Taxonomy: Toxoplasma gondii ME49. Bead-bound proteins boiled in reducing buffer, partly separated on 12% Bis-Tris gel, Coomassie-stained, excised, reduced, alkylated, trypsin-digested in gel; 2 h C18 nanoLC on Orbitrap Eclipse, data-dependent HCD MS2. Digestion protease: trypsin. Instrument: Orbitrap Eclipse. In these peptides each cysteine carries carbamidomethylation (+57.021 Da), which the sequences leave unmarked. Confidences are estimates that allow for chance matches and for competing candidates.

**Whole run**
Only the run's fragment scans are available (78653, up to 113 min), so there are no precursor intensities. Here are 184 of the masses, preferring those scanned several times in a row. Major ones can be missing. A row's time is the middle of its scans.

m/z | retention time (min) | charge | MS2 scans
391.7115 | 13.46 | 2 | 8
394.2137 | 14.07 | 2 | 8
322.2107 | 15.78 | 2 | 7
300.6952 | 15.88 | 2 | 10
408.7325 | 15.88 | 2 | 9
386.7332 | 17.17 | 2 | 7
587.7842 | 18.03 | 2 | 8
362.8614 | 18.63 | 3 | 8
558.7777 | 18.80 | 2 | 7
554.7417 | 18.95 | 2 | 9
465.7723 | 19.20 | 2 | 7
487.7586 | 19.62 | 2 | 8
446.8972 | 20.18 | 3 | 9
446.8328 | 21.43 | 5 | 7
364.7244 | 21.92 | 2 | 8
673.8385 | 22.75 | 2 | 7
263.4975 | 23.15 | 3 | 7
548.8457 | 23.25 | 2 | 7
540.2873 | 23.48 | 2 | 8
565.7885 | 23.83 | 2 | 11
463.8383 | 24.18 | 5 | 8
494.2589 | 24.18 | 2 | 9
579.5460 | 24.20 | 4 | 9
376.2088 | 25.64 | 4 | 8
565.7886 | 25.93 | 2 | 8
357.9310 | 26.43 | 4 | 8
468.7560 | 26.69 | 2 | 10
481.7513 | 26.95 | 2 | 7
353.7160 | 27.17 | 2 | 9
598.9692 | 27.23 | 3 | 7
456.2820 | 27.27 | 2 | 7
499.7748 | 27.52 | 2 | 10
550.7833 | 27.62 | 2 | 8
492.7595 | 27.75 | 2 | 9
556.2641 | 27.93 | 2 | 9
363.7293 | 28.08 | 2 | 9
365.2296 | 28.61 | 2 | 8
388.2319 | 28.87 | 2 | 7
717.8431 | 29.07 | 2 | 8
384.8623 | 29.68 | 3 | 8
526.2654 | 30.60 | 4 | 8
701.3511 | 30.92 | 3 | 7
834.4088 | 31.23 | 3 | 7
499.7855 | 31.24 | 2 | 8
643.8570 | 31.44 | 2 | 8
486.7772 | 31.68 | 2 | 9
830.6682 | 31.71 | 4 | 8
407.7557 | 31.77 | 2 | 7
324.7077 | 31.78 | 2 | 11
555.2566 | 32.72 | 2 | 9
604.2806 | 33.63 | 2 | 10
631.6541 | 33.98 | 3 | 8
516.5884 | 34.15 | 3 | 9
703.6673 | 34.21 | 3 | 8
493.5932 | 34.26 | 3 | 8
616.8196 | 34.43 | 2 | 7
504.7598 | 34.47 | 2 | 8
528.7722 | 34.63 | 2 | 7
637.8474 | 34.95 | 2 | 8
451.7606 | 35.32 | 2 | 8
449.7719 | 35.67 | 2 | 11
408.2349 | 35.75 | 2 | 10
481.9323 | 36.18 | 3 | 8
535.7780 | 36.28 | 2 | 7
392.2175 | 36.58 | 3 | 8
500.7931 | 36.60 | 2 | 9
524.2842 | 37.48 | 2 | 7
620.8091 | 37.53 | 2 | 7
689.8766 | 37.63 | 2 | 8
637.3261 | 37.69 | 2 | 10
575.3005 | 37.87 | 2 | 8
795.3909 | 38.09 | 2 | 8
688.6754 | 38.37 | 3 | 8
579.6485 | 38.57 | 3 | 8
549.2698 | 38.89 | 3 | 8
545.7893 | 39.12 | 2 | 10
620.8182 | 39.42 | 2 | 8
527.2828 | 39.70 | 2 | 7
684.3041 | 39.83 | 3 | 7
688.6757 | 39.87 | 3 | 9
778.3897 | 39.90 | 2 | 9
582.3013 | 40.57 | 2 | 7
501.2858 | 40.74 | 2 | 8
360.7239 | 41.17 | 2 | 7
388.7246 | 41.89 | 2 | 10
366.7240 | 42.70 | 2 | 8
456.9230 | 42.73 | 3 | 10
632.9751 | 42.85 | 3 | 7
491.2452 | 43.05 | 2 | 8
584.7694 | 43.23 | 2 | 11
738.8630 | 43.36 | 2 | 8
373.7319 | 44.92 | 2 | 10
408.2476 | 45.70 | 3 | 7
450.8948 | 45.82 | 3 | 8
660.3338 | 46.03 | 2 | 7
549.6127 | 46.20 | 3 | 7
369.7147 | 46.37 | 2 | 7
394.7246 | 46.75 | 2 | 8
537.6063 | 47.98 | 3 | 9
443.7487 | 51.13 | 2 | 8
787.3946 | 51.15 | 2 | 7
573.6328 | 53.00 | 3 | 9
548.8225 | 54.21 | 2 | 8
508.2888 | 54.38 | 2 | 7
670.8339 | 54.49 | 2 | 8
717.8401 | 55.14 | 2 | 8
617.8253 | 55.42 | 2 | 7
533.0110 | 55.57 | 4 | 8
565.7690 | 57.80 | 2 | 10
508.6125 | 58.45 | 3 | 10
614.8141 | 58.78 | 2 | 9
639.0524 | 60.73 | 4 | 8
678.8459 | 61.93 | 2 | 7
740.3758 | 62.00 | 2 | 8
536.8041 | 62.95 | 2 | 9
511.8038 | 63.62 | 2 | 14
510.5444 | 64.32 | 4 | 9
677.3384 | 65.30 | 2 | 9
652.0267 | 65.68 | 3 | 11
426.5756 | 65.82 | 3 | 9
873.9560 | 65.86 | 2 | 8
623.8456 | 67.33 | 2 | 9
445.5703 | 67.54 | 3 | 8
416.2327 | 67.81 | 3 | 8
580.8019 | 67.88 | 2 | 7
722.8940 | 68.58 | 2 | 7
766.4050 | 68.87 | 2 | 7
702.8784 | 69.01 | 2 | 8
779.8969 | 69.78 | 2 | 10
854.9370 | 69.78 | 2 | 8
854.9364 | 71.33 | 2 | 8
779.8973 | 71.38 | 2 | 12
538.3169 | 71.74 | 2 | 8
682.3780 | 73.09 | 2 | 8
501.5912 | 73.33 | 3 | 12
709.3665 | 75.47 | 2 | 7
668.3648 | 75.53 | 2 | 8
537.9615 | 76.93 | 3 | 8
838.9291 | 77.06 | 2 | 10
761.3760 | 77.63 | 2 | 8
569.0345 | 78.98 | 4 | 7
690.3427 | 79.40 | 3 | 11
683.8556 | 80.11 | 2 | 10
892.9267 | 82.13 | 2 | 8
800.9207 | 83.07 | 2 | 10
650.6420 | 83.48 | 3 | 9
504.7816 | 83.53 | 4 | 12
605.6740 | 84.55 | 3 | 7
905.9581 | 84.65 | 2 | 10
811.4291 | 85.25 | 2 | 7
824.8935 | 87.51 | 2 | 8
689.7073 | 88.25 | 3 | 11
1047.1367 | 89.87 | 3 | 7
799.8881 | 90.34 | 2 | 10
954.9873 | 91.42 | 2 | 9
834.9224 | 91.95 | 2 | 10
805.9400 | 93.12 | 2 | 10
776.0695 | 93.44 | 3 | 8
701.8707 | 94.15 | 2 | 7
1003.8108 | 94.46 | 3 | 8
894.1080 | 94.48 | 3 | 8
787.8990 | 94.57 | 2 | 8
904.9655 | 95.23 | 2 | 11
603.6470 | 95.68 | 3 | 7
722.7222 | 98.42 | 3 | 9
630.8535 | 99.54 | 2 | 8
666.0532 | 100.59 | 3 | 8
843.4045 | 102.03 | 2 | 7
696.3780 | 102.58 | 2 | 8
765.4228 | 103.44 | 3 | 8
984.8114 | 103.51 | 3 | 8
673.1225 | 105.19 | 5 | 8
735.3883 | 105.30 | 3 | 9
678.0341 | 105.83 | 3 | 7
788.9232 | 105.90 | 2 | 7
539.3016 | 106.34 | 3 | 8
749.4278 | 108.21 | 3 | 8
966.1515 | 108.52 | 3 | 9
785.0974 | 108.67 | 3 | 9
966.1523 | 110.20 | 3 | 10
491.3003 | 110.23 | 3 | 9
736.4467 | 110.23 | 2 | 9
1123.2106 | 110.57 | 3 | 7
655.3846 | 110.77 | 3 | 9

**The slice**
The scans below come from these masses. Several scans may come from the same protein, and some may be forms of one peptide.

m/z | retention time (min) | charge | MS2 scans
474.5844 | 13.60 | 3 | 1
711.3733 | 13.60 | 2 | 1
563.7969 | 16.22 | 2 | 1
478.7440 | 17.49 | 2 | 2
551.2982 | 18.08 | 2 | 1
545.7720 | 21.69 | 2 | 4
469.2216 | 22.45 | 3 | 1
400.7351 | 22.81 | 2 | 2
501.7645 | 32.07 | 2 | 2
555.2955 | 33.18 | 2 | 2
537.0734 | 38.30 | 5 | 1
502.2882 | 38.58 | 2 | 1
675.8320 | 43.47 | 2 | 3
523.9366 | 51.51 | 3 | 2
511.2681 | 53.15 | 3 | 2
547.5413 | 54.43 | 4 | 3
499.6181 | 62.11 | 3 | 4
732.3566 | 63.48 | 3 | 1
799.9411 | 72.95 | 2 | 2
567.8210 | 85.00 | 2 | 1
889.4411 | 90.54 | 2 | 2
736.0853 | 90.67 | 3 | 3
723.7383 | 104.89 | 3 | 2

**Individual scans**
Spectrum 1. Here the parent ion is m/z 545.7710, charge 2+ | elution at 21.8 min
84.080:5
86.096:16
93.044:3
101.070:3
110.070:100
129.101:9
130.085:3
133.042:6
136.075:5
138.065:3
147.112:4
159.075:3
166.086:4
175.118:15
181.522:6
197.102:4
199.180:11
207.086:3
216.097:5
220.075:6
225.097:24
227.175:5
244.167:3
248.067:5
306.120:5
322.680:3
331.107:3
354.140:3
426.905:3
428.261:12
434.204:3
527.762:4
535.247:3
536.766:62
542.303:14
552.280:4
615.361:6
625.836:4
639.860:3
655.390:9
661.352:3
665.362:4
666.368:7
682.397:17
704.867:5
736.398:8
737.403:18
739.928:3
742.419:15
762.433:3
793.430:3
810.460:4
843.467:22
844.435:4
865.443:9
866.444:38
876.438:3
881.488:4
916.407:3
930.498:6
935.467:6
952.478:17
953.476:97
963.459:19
Fragment annotation:
- 175.118: y1 +R
- 428.261: y4 +PVG
- 542.303: y5 +N
- 655.390: y6 +I
- 742.419: y7 +S
- 843.467: y8 +T
- 930.498: y9 +S
- 248.067: b2 +CS
- 331.107: b3-H2O
- 133.042: a1
- 220.075: a2
- 536.766: p-H2O²⁺
- 86.096: Imm-L/I
Possible identities:
1. CSTSINPVGR [secure]
Probably co-isolated: HSEALTFER, 2+, precursor 545.27. Ions: b2 225.097, b3 354.140, y4 552.280, y5 665.362, y6 736.398, y7 865.443, y8 952.478

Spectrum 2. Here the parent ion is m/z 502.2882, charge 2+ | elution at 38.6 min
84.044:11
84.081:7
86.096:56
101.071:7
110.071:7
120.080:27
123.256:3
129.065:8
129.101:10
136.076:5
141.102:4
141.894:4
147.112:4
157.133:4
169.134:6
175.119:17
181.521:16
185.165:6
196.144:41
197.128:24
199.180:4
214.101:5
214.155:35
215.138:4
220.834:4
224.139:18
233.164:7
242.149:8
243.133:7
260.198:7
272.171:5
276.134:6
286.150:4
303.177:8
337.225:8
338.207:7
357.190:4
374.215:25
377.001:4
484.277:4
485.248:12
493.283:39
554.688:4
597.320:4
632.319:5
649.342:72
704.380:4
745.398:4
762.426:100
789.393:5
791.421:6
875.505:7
Fragment annotation:
- 175.119: y1 +R
- 303.177: y2 +Q
- 374.215: y3 +A
- 649.342: y5 +FQ
- 762.426: y6 +L
- 875.505: y7 +I
- 242.149: b2 +QI
- 286.150: y2-NH3
- 357.190: y3-NH3
- 485.248: y4-NH3
- 632.319: y5-NH3
- 745.398: y6-NH3
- 224.139: b2-H2O
- 337.225: b3-H2O
- 338.207: b3-NH3
- 101.071: a1
- 214.155: a2
- 493.283: p-H2O²⁺
- 276.134: int(FQ)
- 84.044: Imm-Q-NH3
- 86.096: Imm-L/I
- 120.080: Imm-F
Possible identities:
1. QILFQAQR [secure]

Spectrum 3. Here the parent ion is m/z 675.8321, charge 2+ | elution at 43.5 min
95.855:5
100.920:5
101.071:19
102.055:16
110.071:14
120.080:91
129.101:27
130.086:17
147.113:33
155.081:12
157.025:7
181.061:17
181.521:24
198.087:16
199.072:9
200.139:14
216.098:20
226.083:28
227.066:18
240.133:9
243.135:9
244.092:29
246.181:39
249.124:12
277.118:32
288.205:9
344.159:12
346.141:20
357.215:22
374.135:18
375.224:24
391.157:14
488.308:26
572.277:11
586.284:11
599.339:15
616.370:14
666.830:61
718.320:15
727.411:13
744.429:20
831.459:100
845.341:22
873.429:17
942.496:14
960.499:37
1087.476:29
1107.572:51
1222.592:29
Fragment annotation:
- 147.113: y1 +K
- 246.181: y2 +V
- 375.224: y3 +E
- 488.308: y4 +L
- 616.370: y5 +Q
- 744.429: y6 +Q
- 831.459: y7 +S
- 960.499: y8 +E
- 1107.572: y9 +F
- 1222.592: y10 +D
- 244.092: b2 +QD
- 391.157: b3 +F
- 129.101: y1-H2O
- 130.086: y1-NH3
- 357.215: y3-H2O
- 599.339: y5-NH3
- 942.496: y8-H2O
- 226.083: b2-H2O
- 227.066: b2-NH3
- 374.135: b3-NH3
- 845.341: b7-H2O
- 1087.476: b9-H2O
- 101.071: a1
- 216.098: a2
- 666.830: p-H2O²⁺
- 243.135: int(LE)
- 249.124: int(FE-CO)
- 277.118: int(FE)
- 344.159: int(SQQ)
- 102.055: Imm-E
- 120.080: Imm-F
Possible identities:
1. QDFESQQLEVK [secure]

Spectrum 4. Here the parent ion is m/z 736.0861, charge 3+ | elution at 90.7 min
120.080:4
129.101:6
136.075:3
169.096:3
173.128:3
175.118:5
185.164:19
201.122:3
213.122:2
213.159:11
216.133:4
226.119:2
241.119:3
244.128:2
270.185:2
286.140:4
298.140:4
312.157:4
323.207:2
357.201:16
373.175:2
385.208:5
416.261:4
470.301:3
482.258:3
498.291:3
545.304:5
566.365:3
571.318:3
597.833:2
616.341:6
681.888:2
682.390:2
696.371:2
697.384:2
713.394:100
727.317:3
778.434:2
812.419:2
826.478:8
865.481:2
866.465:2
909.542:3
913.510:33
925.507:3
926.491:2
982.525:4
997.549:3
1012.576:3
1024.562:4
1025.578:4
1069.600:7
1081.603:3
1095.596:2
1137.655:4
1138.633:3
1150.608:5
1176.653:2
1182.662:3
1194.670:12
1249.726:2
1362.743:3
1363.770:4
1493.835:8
Fragment annotation:
- 175.118: y1 +R
- 416.261: y3 +LQ
- 545.304: y4 +E
- 616.341: y5 +A
- 713.394: y6 +P
- 357.201: y6²⁺
- 826.478: y7 +L
- 913.510: y8 +S
- 1012.576: y9 +V
- 1069.600: y10 +G
- 997.549: y19²⁺
- 213.159: b2 +VL
- 270.185: b3 +G
- 385.208: b4 +D
- 498.291: b5 +L
- 909.542: b9
- 1024.562: b10 +D
- 1137.655: b11 +L
- 1194.670: b12 +G
- 597.833: b12²⁺
- 696.371: y6-NH3
- 1176.653: b12-H2O
- 681.888: b14-H2O²⁺
- 185.164: a2
- 470.301: a5
- 169.096: int(PA)
- 173.128: int(LS-CO)
- 201.122: int(LS)
- 216.133: int(SK)
- 226.119: int(GVS-H2O)
- 244.128: int(GVS)
- 286.140: int(LGD)
- 298.140: int(PAE)
- 312.157: int(PVD)
- 482.258: int(PVDLG)
- 682.390: b14-H2O²⁺ isotope
Possible identities:
1. VLGDLSKPVDLGVSLPAELQR [secure]

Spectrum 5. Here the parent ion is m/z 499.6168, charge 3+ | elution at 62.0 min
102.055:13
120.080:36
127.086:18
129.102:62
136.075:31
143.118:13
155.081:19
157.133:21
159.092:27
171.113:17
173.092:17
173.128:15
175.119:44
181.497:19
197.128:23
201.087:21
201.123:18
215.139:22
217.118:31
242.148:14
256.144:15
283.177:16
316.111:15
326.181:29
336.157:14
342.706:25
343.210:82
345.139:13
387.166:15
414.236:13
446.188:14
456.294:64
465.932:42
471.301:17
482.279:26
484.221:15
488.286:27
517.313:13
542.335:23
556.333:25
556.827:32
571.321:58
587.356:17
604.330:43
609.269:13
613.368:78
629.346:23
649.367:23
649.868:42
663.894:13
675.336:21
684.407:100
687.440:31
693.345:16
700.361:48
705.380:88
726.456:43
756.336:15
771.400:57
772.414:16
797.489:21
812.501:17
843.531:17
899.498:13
Fragment annotation:
- 175.119: y1 +R
- 343.210: y3 +PA
- 456.294: y4 +I
- 571.321: y5 +D
- 700.361: y6 +E
- 771.400: y7 +A
- 649.367: y13²⁺
- 542.335: b6
- 613.368: b7 +A
- 726.456: b8 +L
- 797.489: b9 +A
- 326.181: y3-NH3
- 283.177: b3-H2O
- 102.055: Imm-E
Possible identities:
1. KATALGALAEDIPAR [probable]

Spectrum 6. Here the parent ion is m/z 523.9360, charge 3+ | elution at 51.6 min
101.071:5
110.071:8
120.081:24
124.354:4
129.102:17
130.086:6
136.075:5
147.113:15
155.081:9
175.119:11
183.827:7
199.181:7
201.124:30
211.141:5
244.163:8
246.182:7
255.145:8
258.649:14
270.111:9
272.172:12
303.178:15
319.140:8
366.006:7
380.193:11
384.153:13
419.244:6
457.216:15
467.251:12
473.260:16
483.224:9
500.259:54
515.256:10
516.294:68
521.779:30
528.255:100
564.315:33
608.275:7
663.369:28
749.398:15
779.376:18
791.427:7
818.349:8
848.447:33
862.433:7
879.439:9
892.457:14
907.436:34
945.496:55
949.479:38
Fragment annotation:
- 175.119: y1 +R
- 272.172: y2 +P
- 419.244: y3 +F
- 516.294: y4 +P
- 258.649: y4²⁺
- 663.369: y5 +F
- 791.427: y6 +Q
- 848.447: y7 +G
- 945.496: y8 +P
- 473.260: y8²⁺
- 521.779: y9²⁺ +P
- 457.216: b5
- 528.255: b6 +A
- 779.376: b9 +PPG
- 907.436: b10 +Q
- 255.145: y2-NH3
- 608.275: b7-NH3
- 500.259: a6
- 155.081: int(PG)
- 380.193: int(PPGQ)
- 101.071: Imm-Q
- 120.081: Imm-F
Possible identities:
1. RGEGGAPPGQFPFPR [secure]

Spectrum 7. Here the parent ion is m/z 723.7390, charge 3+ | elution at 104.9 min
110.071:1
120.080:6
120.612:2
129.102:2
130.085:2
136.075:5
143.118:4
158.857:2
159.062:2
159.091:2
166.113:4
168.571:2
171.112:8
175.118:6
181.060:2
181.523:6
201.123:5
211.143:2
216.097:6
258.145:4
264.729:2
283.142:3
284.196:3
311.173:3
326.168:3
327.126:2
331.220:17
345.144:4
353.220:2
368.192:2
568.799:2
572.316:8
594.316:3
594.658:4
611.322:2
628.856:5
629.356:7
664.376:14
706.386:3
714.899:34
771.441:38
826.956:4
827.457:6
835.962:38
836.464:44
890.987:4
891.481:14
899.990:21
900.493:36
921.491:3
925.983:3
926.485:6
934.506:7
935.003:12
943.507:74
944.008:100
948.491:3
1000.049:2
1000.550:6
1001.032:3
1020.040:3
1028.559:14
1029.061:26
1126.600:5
Fragment annotation:
- 175.118: y1 +R
- 331.220: y2 +R
- 166.113: y2²⁺
- 572.316: y10²⁺
- 628.856: y11²⁺ +L
- 664.376: y12²⁺ +A
- 714.899: y13²⁺ +T
- 771.441: y14²⁺ +L
- 835.962: y15²⁺ +E
- 899.990: y16²⁺ +Q
- 943.507: y17²⁺ +S
- 1000.049: y18²⁺ +I
- 1028.559: y19²⁺ +G
- 171.112: b2 +LG
- 284.196: b3 +I
- 1126.600: y10-NH3
- 706.386: y13-NH3²⁺
- 826.956: y15-H2O²⁺
- 890.987: y16-H2O²⁺
- 891.481: y16-NH3²⁺
- 934.506: y17-H2O²⁺
- 935.003: y17-NH3²⁺
- 1020.040: y19-NH3²⁺
- 353.220: b4-H2O
- 143.118: a2
- 201.123: int(IS)
- 216.097: int(SQ)
- 258.145: int(GIS)
- 629.356: y11²⁺ isotope
- 827.457: y15-H2O²⁺ isotope
- 836.464: y15²⁺ isotope
- 900.493: y16²⁺ isotope
- 944.008: y17²⁺ isotope
- 1029.061: y19²⁺ isotope
Possible identities:
1. LGISQELTALGSQLQALDRR [secure]

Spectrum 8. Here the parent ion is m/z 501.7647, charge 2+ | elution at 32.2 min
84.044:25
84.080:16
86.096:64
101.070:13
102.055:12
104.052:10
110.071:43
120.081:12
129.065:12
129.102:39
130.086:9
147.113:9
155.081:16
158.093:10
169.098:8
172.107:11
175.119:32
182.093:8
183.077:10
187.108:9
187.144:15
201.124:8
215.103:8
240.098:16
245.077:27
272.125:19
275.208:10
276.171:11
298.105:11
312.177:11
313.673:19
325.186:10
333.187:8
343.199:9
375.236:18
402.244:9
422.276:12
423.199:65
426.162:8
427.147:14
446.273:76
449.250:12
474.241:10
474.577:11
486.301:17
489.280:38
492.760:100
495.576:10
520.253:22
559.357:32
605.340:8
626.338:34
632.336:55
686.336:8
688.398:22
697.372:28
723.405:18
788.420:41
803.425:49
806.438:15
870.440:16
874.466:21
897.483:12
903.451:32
Fragment annotation:
- 175.119: y1 +R
- 375.236: y3 +SL
- 446.273: y4 +A
- 559.357: y5 +I
- 688.398: y6 +E
- 803.425: y7 +D
- 874.466: y8 +A
- 158.093: y1-NH3
- 182.093: b2-H2O
- 183.077: b2-NH3
- 298.105: b3-NH3
- 426.162: b4-H2O
- 427.147: b4-NH3
- 101.070: a1
- 172.107: a2
- 492.760: p-H2O²⁺
- 84.044: Imm-E-H2O
- 86.096: Imm-L/I
- 102.055: Imm-E
Possible identities:
1. QADEIASLR [secure]
Probably co-isolated: QQMAM(ox)SLAHSLNR, 3+, precursor 501.58. Ions: y3 402.244, y4 489.280, y5 626.338, y6 697.372

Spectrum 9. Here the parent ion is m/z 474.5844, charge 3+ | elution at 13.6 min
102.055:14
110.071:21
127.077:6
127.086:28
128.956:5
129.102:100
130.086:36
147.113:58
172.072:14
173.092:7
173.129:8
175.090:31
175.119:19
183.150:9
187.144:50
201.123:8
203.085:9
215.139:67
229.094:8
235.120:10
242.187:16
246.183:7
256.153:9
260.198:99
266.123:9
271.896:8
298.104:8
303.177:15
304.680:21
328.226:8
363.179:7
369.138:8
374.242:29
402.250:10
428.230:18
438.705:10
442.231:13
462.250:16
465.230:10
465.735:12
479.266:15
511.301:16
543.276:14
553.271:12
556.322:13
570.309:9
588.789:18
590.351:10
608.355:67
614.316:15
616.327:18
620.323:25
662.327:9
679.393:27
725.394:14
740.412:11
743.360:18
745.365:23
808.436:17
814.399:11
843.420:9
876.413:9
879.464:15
Fragment annotation:
- 147.113: y1 +K
- 246.183: y2 +V
- 374.242: y4 +GA
- 511.301: y5 +H
- 256.153: y5²⁺
- 608.355: y6 +P
- 304.680: y6²⁺
- 679.393: y7 +A
- 808.436: y8 +E
- 879.464: y9 +A
- 543.276: b5
- 614.316: b6 +A
- 743.360: b7 +E
- 814.399: b8 +A
- 553.271: b11²⁺ +PHG
- 588.789: b12²⁺ +A
- 129.102: y1-H2O
- 130.086: y1-NH3
- 363.179: b7-H2O²⁺
- 462.250: int(PHGAV)
- 102.055: Imm-E
- 110.071: Imm-H
Possible identities:
1. KVEDAAEAPHGAVK [secure]

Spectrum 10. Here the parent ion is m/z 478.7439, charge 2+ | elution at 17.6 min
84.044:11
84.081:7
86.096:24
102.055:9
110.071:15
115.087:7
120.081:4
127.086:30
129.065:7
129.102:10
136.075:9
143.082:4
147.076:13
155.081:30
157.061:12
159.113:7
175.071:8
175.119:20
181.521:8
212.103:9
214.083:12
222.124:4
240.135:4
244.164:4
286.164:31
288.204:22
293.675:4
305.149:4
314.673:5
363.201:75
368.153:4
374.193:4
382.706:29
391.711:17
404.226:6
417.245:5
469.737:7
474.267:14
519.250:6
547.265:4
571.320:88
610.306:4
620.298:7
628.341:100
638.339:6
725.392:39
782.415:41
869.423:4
Fragment annotation:
- 175.119: y1 +R
- 288.204: y2 +L
- 417.245: y3 +E
- 474.267: y4 +G
- 571.320: y5 +P
- 286.164: y5²⁺
- 628.341: y6 +G
- 314.673: y6²⁺
- 725.392: y7 +P
- 363.201: y7²⁺
- 782.415: y8 +G
- 391.711: y8²⁺
- 175.071: b2 +SS
- 382.706: y8-H2O²⁺
- 157.061: b2-H2O
- 214.083: b3-H2O
- 368.153: b5-H2O
- 147.076: a2
- 469.737: p-H2O²⁺
- 127.086: int(GP-CO)
- 155.081: int(GP)
- 212.103: int(GPG)
- 84.044: Imm-E-H2O
- 86.096: Imm-L/I
- 102.055: Imm-E
Possible identities:
1. SSGPGPGELR [secure]

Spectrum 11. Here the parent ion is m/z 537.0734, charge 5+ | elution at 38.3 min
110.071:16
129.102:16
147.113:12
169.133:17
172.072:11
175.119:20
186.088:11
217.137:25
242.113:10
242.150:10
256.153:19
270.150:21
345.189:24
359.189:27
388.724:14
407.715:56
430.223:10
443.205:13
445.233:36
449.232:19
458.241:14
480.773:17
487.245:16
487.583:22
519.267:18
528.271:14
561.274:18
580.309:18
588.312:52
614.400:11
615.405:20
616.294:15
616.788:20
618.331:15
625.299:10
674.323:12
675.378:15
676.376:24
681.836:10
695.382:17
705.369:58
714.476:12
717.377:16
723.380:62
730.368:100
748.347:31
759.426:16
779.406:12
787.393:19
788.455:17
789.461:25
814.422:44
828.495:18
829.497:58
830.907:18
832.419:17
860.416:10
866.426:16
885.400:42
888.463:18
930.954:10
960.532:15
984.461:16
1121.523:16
Fragment annotation:
- 175.119: y1 +R
- 588.312: y6
- 748.347: y7 +C
- 885.400: y8 +H
- 443.205: y8²⁺
- 984.461: y9 +V
- 1121.523: y10 +H
- 561.274: y10²⁺
- 625.299: y11²⁺ +Q
- 681.836: y12²⁺ +L
- 730.368: y13²⁺ +P
- 487.245: y13³⁺
- 787.393: y14²⁺ +N
- 830.907: y15²⁺ +S
- 866.426: y16²⁺ +A
- 345.189: b3 +STR
- 270.150: b5²⁺ +PP
- 723.380: b7 +PS
- 616.294: y11-H2O²⁺
- 616.788: y11-NH3²⁺
- 618.331: b6-H2O
- 705.369: b7-H2O
- 695.382: a7
- 242.150: int(LQ)
- 110.071: Imm-H
- 487.583: y13³⁺ isotope
Possible identities:
1. STRPPPSVGAASNPLQHVHCPSAASR [secure]

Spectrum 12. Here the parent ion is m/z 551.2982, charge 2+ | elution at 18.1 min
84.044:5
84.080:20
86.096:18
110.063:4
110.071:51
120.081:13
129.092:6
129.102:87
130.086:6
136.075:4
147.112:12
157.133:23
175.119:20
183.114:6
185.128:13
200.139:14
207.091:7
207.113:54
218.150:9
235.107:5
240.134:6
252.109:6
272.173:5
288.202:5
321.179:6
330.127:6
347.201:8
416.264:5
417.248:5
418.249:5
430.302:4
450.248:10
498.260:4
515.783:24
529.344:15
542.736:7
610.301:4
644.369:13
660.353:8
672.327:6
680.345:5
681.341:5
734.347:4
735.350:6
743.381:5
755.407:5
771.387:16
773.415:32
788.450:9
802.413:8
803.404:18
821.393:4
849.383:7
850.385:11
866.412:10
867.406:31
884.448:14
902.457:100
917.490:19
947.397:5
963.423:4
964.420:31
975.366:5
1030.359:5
Fragment annotation:
- 175.119: y1 +R
- 288.202: y2 +L
- 416.264: y3 +Q
- 529.344: y4 +L
- 644.369: y5 +D
- 773.415: y6 +E
- 902.457: y7 +E
- 515.783: y8²⁺ +K
- 200.139: b2 +AK
- 755.407: y6-H2O
- 884.448: y7-H2O
- 183.114: b2-NH3
- 84.044: Imm-E-H2O
- 84.080: Imm-K-NH3
- 86.096: Imm-L/I
Possible identities:
1. AKEEDLQLR [secure]
Probably co-isolated: ALEKDDVIAK, 2+, precursor 551.31. Ions: y1 147.112, b2 185.128, y2 218.150, y4 430.302, y6 660.353, b7 771.387, y7 788.450, y8 917.490

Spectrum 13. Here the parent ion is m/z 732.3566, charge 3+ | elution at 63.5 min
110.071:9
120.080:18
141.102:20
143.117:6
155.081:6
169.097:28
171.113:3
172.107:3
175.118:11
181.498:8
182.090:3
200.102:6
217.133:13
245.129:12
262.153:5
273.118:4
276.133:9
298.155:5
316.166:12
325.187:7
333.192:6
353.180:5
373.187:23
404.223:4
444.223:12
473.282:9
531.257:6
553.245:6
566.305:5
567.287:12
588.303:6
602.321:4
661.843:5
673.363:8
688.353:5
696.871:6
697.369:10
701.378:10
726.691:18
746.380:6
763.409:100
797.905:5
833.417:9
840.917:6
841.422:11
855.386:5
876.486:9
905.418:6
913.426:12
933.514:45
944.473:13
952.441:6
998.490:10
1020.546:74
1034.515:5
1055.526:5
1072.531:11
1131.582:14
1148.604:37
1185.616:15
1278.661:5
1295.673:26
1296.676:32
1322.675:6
Fragment annotation:
- 175.118: y1 +R
- 473.282: y4 +NAI
- 588.303: y5 +D
- 944.473: y8 +NEL
- 1072.531: y9 +Q
- 1185.616: y10 +L
- 1322.675: y11 +H
- 661.843: y11²⁺
- 697.369: y12²⁺ +A
- 797.905: y14²⁺ +SN
- 833.417: y15²⁺ +A
- 913.426: y16²⁺ +C
- 998.490: y18²⁺ +GL
- 200.102: b2 +QA
- 1055.526: y9-NH3
- 688.353: y12-H2O²⁺
- 182.090: b2-H2O
- 353.180: b4-NH3
- 855.386: b9-H2O
- 172.107: a2
- 726.691: p-NH3³⁺
- 273.118: int(ASN)
- 110.071: Imm-H
Possible identities:
1. QAGLCASNAHLQNELDNAIR [secure]
Probably co-isolated: APFQSGLPVYQTR, 2+, precursor 732.38. Ions: b2 169.097, b3 316.166, y3 404.223, b4 444.223, b5 531.257, y4 567.287, y6 763.409, y7 876.486, y8 933.514, y9 1020.546, y10 1148.604, y11 1295.673

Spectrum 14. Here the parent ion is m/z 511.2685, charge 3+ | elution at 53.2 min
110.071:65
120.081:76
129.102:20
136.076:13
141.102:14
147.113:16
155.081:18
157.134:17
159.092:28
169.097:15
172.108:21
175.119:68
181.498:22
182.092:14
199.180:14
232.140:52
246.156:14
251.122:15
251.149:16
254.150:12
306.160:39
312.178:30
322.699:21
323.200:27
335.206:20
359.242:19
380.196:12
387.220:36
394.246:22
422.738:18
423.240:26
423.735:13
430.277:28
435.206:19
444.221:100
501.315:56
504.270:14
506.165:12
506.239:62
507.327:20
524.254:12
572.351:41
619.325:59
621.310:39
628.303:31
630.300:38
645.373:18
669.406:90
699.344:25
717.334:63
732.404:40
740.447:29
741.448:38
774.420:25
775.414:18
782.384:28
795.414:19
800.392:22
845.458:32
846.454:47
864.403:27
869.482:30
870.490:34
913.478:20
Fragment annotation:
- 175.119: y1 +R
- 306.160: y2 +M
- 435.206: y3 +E
- 506.239: y4 +A
- 619.325: y5 +L
- 732.404: y6 +L
- 628.303: b5
- 699.344: b6 +A
- 800.392: b7 +T
- 913.478: b8 +L
- 782.384: b7-H2O
Possible identities:
1. LRDENATLLAEMR [secure]
Probably co-isolated: QAVLLHEAPAAALAR, 3+, precursor 510.96. Ions: y2 246.156, y3 359.242, y4 430.277, y5 501.315, y6 572.351, y7 669.406, y8 740.447, y9 869.482

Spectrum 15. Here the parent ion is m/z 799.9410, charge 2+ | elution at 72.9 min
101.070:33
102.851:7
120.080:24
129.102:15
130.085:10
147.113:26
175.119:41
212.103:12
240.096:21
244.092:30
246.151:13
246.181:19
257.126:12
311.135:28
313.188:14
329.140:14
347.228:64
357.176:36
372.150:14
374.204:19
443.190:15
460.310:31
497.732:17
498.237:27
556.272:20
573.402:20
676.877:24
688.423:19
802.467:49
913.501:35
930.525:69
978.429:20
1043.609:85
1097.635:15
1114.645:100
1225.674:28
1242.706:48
Fragment annotation:
- 147.113: y1 +K
- 246.181: y2 +V
- 347.228: y3 +T
- 460.310: y4 +I
- 573.402: y5 +L
- 688.423: y6 +D
- 802.467: y7 +N
- 930.525: y8 +Q
- 1043.609: y9 +L
- 1114.645: y10 +A
- 1242.706: y11 +Q
- 357.176: b3 +LDQ
- 556.272: b5 +QA
- 129.102: y1-H2O
- 130.085: y1-NH3
- 913.501: y8-NH3
- 1225.674: y11-NH3
- 676.877: y12-H2O²⁺
- 244.092: int(DQ)
- 257.126: int(QQ)
- 313.188: int(QAL)
- 372.150: int(DQQ)
- 443.190: int(DQQA)
- 101.070: Imm-Q
Possible identities:
1. LDQQALQNDLITVK [secure]

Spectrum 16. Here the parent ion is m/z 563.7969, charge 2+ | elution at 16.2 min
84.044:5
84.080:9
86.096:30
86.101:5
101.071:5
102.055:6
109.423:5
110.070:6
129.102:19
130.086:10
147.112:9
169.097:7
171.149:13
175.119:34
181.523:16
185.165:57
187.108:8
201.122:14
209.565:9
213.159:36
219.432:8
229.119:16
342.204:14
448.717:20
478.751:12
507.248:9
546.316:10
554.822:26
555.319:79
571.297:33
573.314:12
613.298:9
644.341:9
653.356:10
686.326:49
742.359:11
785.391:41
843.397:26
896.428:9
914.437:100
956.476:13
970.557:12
Fragment annotation:
- 175.119: y1 +R
- 571.297: y5
- 686.326: y6 +D
- 785.391: y7 +V
- 914.437: y8 +E
- 507.248: y9²⁺ +V
- 213.159: b2 +LV
- 342.204: b3 +E
- 896.428: y8-H2O
- 448.717: y8-H2O²⁺
- 185.165: a2
- 201.122: int(VE-CO)
- 229.119: int(VE)
- 84.044: Imm-E-H2O
- 86.096: Imm-L/I
- 102.055: Imm-E
- 110.070: Imm-H
Possible identities:
1. LVEVDGTTHR [secure]

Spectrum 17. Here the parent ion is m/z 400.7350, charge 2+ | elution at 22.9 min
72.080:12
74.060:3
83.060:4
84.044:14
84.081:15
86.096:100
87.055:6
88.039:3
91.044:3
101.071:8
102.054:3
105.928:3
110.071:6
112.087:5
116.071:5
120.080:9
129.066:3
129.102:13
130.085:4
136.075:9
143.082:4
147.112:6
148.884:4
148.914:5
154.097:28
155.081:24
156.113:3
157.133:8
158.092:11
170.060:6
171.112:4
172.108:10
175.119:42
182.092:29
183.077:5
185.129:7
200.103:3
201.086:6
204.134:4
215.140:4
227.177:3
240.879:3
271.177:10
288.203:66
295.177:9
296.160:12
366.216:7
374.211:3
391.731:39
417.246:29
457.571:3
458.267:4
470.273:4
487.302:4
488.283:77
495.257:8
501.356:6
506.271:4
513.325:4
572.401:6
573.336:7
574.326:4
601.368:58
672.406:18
Fragment annotation:
- 175.119: y1 +R
- 288.203: y2 +I
- 417.246: y3 +E
- 488.283: y4 +A
- 601.368: y5 +L
- 672.406: y6 +A
- 200.103: b2 +QA
- 158.092: y1-NH3
- 271.177: y2-NH3
- 470.273: y4-H2O
- 182.092: b2-H2O
- 183.077: b2-NH3
- 295.177: b3-H2O
- 296.160: b3-NH3
- 366.216: b4-H2O
- 495.257: b5-H2O
- 101.071: a1
- 172.108: a2
- 391.731: p-H2O²⁺
- 157.133: int(AL-CO)
- 185.129: int(AL)
- 201.086: int(AE)
- 84.044: Imm-E-H2O
- 86.096: Imm-L/I
- 102.054: Imm-E
- 112.087: Imm-R-NH3
Possible identities:
1. QALAEIR [favoured]
2. QALAELR [outside chance]
The sequence fits with Ile and with Leu.

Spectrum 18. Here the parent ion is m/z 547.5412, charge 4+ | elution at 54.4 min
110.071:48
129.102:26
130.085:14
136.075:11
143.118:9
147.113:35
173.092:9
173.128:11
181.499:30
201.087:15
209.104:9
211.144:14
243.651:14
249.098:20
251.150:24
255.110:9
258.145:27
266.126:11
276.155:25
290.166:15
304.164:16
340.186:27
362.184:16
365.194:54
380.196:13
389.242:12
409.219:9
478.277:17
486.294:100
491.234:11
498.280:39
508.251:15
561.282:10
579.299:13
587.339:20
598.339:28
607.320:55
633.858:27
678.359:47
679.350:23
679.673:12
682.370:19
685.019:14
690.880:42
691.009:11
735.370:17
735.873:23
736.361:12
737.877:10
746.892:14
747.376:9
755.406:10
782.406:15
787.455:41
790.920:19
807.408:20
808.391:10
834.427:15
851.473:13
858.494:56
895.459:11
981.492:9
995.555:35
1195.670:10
Fragment annotation:
- 147.113: y1 +K
- 276.155: y2 +E
- 389.242: y3 +L
- 486.294: y4 +P
- 243.651: y4²⁺
- 587.339: y5 +T
- 787.455: y7 +SL
- 858.494: y8 +A
- 995.555: y9 +H
- 498.280: y9²⁺
- 1195.670: y11 +SL
- 598.339: y11²⁺
- 633.858: y12²⁺ +A
- 690.880: y13²⁺ +N
- 755.406: y14²⁺ +E
- 790.920: y15²⁺ +A
- 365.194: b3 +VQH
- 478.277: b4 +L
- 607.320: b5 +E
- 304.164: b5²⁺
- 678.359: b6 +A
- 807.408: b7 +E
- 129.102: y1-H2O
- 130.085: y1-NH3
- 258.145: y2-H2O
- 682.370: y13-NH3²⁺
- 746.892: y14-NH3²⁺
- 782.406: y15-NH3²⁺
- 173.092: int(EA-CO)
- 201.087: int(EA)
- 209.104: int(HA)
- 211.144: int(PL)
- 251.150: int(HL)
- 266.126: int(QH)
- 340.186: int(PLE)
- 362.184: int(HLE-H2O)
- 380.196: int(HLE)
- 409.219: int(ASLH)
- 508.251: int(QHLE)
- 110.071: Imm-H
Possible identities:
1. VQHLEAENASLHASLTPLEK [secure]

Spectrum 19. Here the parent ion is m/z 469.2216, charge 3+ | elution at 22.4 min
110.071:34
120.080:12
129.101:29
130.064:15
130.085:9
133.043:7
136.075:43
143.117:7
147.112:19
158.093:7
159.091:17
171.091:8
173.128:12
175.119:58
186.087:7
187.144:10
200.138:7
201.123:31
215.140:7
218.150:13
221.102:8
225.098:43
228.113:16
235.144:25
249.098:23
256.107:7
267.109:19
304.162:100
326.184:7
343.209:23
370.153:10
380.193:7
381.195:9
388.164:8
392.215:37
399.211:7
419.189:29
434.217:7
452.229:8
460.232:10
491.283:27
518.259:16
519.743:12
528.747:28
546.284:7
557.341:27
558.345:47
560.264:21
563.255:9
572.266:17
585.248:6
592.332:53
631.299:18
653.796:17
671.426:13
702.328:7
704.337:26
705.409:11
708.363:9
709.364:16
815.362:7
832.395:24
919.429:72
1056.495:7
Fragment annotation:
- 175.119: y1 +R
- 304.162: y2 +E
- 419.189: y3 +D
- 518.259: y4 +V
- 704.337: y5 +W
- 832.395: y6 +Q
- 919.429: y7 +S
- 1056.495: y8 +H
- 528.747: y8²⁺
- 572.266: y9²⁺ +S
- 653.796: y10²⁺ +Y
- 702.328: b6
- 158.093: y1-NH3
- 815.362: y6-NH3
- 519.743: y8-H2O²⁺
- 563.255: y9-H2O²⁺
- 235.144: a2
- 225.098: int(SH)
- 370.153: int(YSH-H2O)
- 388.164: int(YSH)
- 110.071: Imm-H
- 136.075: Imm-Y
- 159.091: Imm-W
Possible identities:
1. VYSHSQWVDER [secure]

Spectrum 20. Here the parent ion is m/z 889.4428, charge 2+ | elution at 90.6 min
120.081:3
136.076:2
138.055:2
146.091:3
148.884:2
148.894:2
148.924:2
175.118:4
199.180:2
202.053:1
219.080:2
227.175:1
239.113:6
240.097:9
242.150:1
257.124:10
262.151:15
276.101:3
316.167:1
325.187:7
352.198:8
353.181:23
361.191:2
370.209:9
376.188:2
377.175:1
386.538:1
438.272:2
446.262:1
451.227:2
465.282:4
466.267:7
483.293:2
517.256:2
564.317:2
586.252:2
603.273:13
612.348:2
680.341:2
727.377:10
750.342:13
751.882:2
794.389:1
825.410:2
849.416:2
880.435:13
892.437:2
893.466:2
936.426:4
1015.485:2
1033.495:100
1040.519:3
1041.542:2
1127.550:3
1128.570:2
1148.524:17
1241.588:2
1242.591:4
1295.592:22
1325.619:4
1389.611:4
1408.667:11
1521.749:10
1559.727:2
Fragment annotation:
- 175.118: y1 +R
- 262.151: y2 +S
- 377.175: y3 +D
- 603.273: y5 +PE
- 750.342: y6 +F
- 849.416: y7 +V
- 1033.495: y9 +PS
- 517.256: y9²⁺
- 1148.524: y10 +D
- 1295.592: y11 +F
- 1408.667: y12 +L
- 1521.749: y13 +L
- 825.410: y14²⁺ +Q
- 257.124: b2 +QQ
- 370.209: b3 +L
- 483.293: b4 +L
- 586.252: y5-NH3
- 1015.485: y9-H2O
- 239.113: b2-H2O
- 240.097: b2-NH3
- 352.198: b3-H2O
- 353.181: b3-NH3
- 465.282: b4-H2O
- 466.267: b4-NH3
- 612.348: b5-H2O
- 727.377: b6-H2O
- 880.435: p-H2O²⁺
- 199.180: int(LL-CO)
- 227.175: int(LL)
- 242.150: int(QL)
- 376.188: int(LFD)
- 120.081: Imm-F
Possible identities:
1. QQLLFDPSVFPEDSR [secure]

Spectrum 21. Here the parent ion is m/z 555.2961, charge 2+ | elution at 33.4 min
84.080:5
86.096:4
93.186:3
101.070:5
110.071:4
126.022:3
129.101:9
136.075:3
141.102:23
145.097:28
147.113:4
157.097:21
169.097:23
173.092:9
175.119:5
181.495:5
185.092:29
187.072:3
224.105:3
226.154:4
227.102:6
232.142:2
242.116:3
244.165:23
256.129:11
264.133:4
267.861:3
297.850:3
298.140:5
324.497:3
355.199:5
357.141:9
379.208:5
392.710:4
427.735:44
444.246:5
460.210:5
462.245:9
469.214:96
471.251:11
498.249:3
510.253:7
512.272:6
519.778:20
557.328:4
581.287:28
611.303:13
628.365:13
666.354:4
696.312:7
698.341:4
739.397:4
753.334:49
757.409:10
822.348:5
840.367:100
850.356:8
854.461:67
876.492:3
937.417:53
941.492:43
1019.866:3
Fragment annotation:
- 147.113: y1 +K
- 244.165: y2 +P
- 444.246: y4 +AE
- 557.328: y5 +L
- 628.365: y6 +A
- 757.409: y7 +E
- 379.208: y7²⁺
- 854.461: y8 +P
- 427.735: y8²⁺
- 941.492: y9 +S
- 471.251: y9²⁺
- 519.778: y10²⁺ +P
- 169.097: b2 +AP
- 256.129: b3 +S
- 129.101: y1-H2O
- 226.154: y2-H2O
- 355.199: y3-H2O
- 739.397: y7-H2O
- 462.245: y9-H2O²⁺
- 141.102: a2
- 298.140: int(PEA)
- 611.303: int(PEALAE)
- 84.080: Imm-K-NH3
- 86.096: Imm-L/I
Possible identities:
1. APSPEALAEPK [secure]
Probably co-isolated: TAPSGDAMFGR, 2+, precursor 555.26. Ions: b2 173.092, y1 175.119, y2 232.142, y4 510.253, y5 581.287, y6 696.312, y7 753.334, y8 840.367, y9 937.417

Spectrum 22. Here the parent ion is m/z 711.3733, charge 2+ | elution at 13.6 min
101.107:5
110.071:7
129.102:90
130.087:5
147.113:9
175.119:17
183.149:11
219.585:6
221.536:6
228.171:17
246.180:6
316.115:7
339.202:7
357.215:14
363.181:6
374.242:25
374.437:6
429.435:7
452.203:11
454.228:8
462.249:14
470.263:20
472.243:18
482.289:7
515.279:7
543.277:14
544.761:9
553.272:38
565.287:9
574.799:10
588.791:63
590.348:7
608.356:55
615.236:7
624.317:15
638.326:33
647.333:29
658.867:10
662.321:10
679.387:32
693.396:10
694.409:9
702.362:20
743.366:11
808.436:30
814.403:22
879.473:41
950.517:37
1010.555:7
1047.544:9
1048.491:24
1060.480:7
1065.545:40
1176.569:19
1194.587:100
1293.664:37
The same neutral mass as scan 9, at another charge and at about the same time. The peaks in common include that scan's b12²⁺, y1, y2, y4, y6, y7, y8 and y9.
Fragment annotation:
- 147.113: y1 +K
- 246.180: y2 +V
- 374.242: y4 +GA
- 608.356: y6 +PH
- 679.387: y7 +A
- 808.436: y8 +E
- 879.473: y9 +A
- 950.517: y10 +A
- 1065.545: y11 +D
- 1194.587: y12 +E
- 1293.664: y13 +V
- 647.333: y13²⁺
- 228.171: b2 +KV
- 357.215: b3 +E
- 472.243: b4 +D
- 543.277: b5 +A
- 743.366: b7 +AE
- 814.403: b8 +A
- 1048.491: b10 +PH
- 553.272: b11²⁺ +G
- 1176.569: b12 +A
- 588.791: b12²⁺
- 638.326: b13²⁺ +V
- 129.102: y1-H2O
- 130.087: y1-NH3
- 1047.544: y11-H2O
- 339.202: b3-H2O
- 454.228: b4-H2O
- 363.181: b7-H2O²⁺
- 544.761: b11-NH3²⁺
- 101.107: a1
- 702.362: p-H2O²⁺
- 316.115: int(EDA)
- 462.249: int(PHGAV)
- 110.071: Imm-H
Possible identities:
1. KVEDAAEAPHGAVK [secure]

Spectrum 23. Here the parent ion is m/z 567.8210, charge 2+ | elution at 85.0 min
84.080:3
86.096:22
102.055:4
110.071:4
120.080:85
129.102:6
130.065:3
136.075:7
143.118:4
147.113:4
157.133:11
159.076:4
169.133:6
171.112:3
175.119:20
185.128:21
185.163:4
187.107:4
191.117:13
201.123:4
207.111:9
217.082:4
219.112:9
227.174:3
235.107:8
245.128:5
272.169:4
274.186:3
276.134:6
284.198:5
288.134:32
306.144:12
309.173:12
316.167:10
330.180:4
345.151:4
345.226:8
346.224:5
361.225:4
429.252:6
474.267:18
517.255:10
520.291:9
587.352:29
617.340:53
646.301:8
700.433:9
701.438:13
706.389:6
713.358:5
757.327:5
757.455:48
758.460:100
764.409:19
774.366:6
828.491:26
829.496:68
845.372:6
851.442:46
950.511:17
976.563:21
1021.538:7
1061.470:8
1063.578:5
Fragment annotation:
- 175.119: y1 +R
- 520.291: y4 +PFT
- 617.340: y5 +P
- 309.173: y5²⁺
- 764.409: y6 +F
- 851.442: y7 +S
- 950.511: y8 +V
- 1021.538: y9 +A
- 185.128: b2 +LA
- 284.198: b3 +V
- 157.133: a2
- 86.096: Imm-L/I
- 120.080: Imm-F
Possible identities:
1. LAVSFPPFTR [secure]

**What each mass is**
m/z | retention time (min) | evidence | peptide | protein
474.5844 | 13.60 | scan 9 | KVEDAAEAPHGAVK | Uncharacterized protein (S8GBZ2)
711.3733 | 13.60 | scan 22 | KVEDAAEAPHGAVK | Uncharacterized protein (S8GBZ2)
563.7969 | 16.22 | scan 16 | LVEVDGTTHR | Uncharacterized protein (S8GBZ2)
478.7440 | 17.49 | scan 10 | SSGPGPGELR | Uncharacterized protein (S8GBZ2)
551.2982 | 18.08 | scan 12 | AKEEDLQLR | Uncharacterized protein (S8GBZ2)
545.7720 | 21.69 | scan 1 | CSTSINPVGR | Uncharacterized protein (S8GBZ2)
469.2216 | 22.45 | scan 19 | VYSHSQWVDER | Uncharacterized protein (S8GBZ2)
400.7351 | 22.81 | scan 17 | QALAEIR (I or L uncertain) | Uncharacterized protein (S8GBZ2)
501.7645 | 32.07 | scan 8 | QADEIASLR | Uncharacterized protein (S8GBZ2)
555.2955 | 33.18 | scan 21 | APSPEALAEPK | Uncharacterized protein (S8GBZ2)
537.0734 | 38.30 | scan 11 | STRPPPSVGAASNPLQHVHCPSAASR | Uncharacterized protein (S8GBZ2)
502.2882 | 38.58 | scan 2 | QILFQAQR | Uncharacterized protein (S8GBZ2)
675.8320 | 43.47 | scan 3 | QDFESQQLEVK | Uncharacterized protein (S8GBZ2)
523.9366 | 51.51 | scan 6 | RGEGGAPPGQFPFPR | Uncharacterized protein (S8GBZ2)
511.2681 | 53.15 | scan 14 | LRDENATLLAEMR | Uncharacterized protein (S8GBZ2)
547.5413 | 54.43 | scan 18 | VQHLEAENASLHASLTPLEK | Uncharacterized protein (S8GBZ2)
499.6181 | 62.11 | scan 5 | KATALGALAEDIPAR | Uncharacterized protein (S8GBZ2)
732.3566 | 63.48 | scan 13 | QAGLCASNAHLQNELDNAIR | Uncharacterized protein (S8GBZ2)
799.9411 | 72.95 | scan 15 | LDQQALQNDLITVK | Uncharacterized protein (S8GBZ2)
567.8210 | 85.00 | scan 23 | LAVSFPPFTR | Uncharacterized protein (S8GBZ2)
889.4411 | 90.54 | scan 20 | QQLLFDPSVFPEDSR | Uncharacterized protein (S8GBZ2)
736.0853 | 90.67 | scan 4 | VLGDLSKPVDLGVSLPAELQR | Uncharacterized protein (S8GBZ2)
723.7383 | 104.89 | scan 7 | LGISQELTALGSQLQALDRR | Uncharacterized protein (S8GBZ2)

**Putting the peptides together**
- Scans 1, 2, 3, 4, 5, 6, 7, 8, 9, 10, 11, 12, 13, 14, 15, 16, 17, 18, 19, 20, 21, 22 and 23: 22 peptides of Uncharacterized protein (TGME49_258090, S8GBZ2). These scans cover residues 37-95, 107-127, 239-248, 278-314, 382-388, 436-455, 462-470, 534-553, 593-601, 619-629, 631-643, 654-667, 799-834, 855-869, 932-941 and 944-951 of its 954 residues.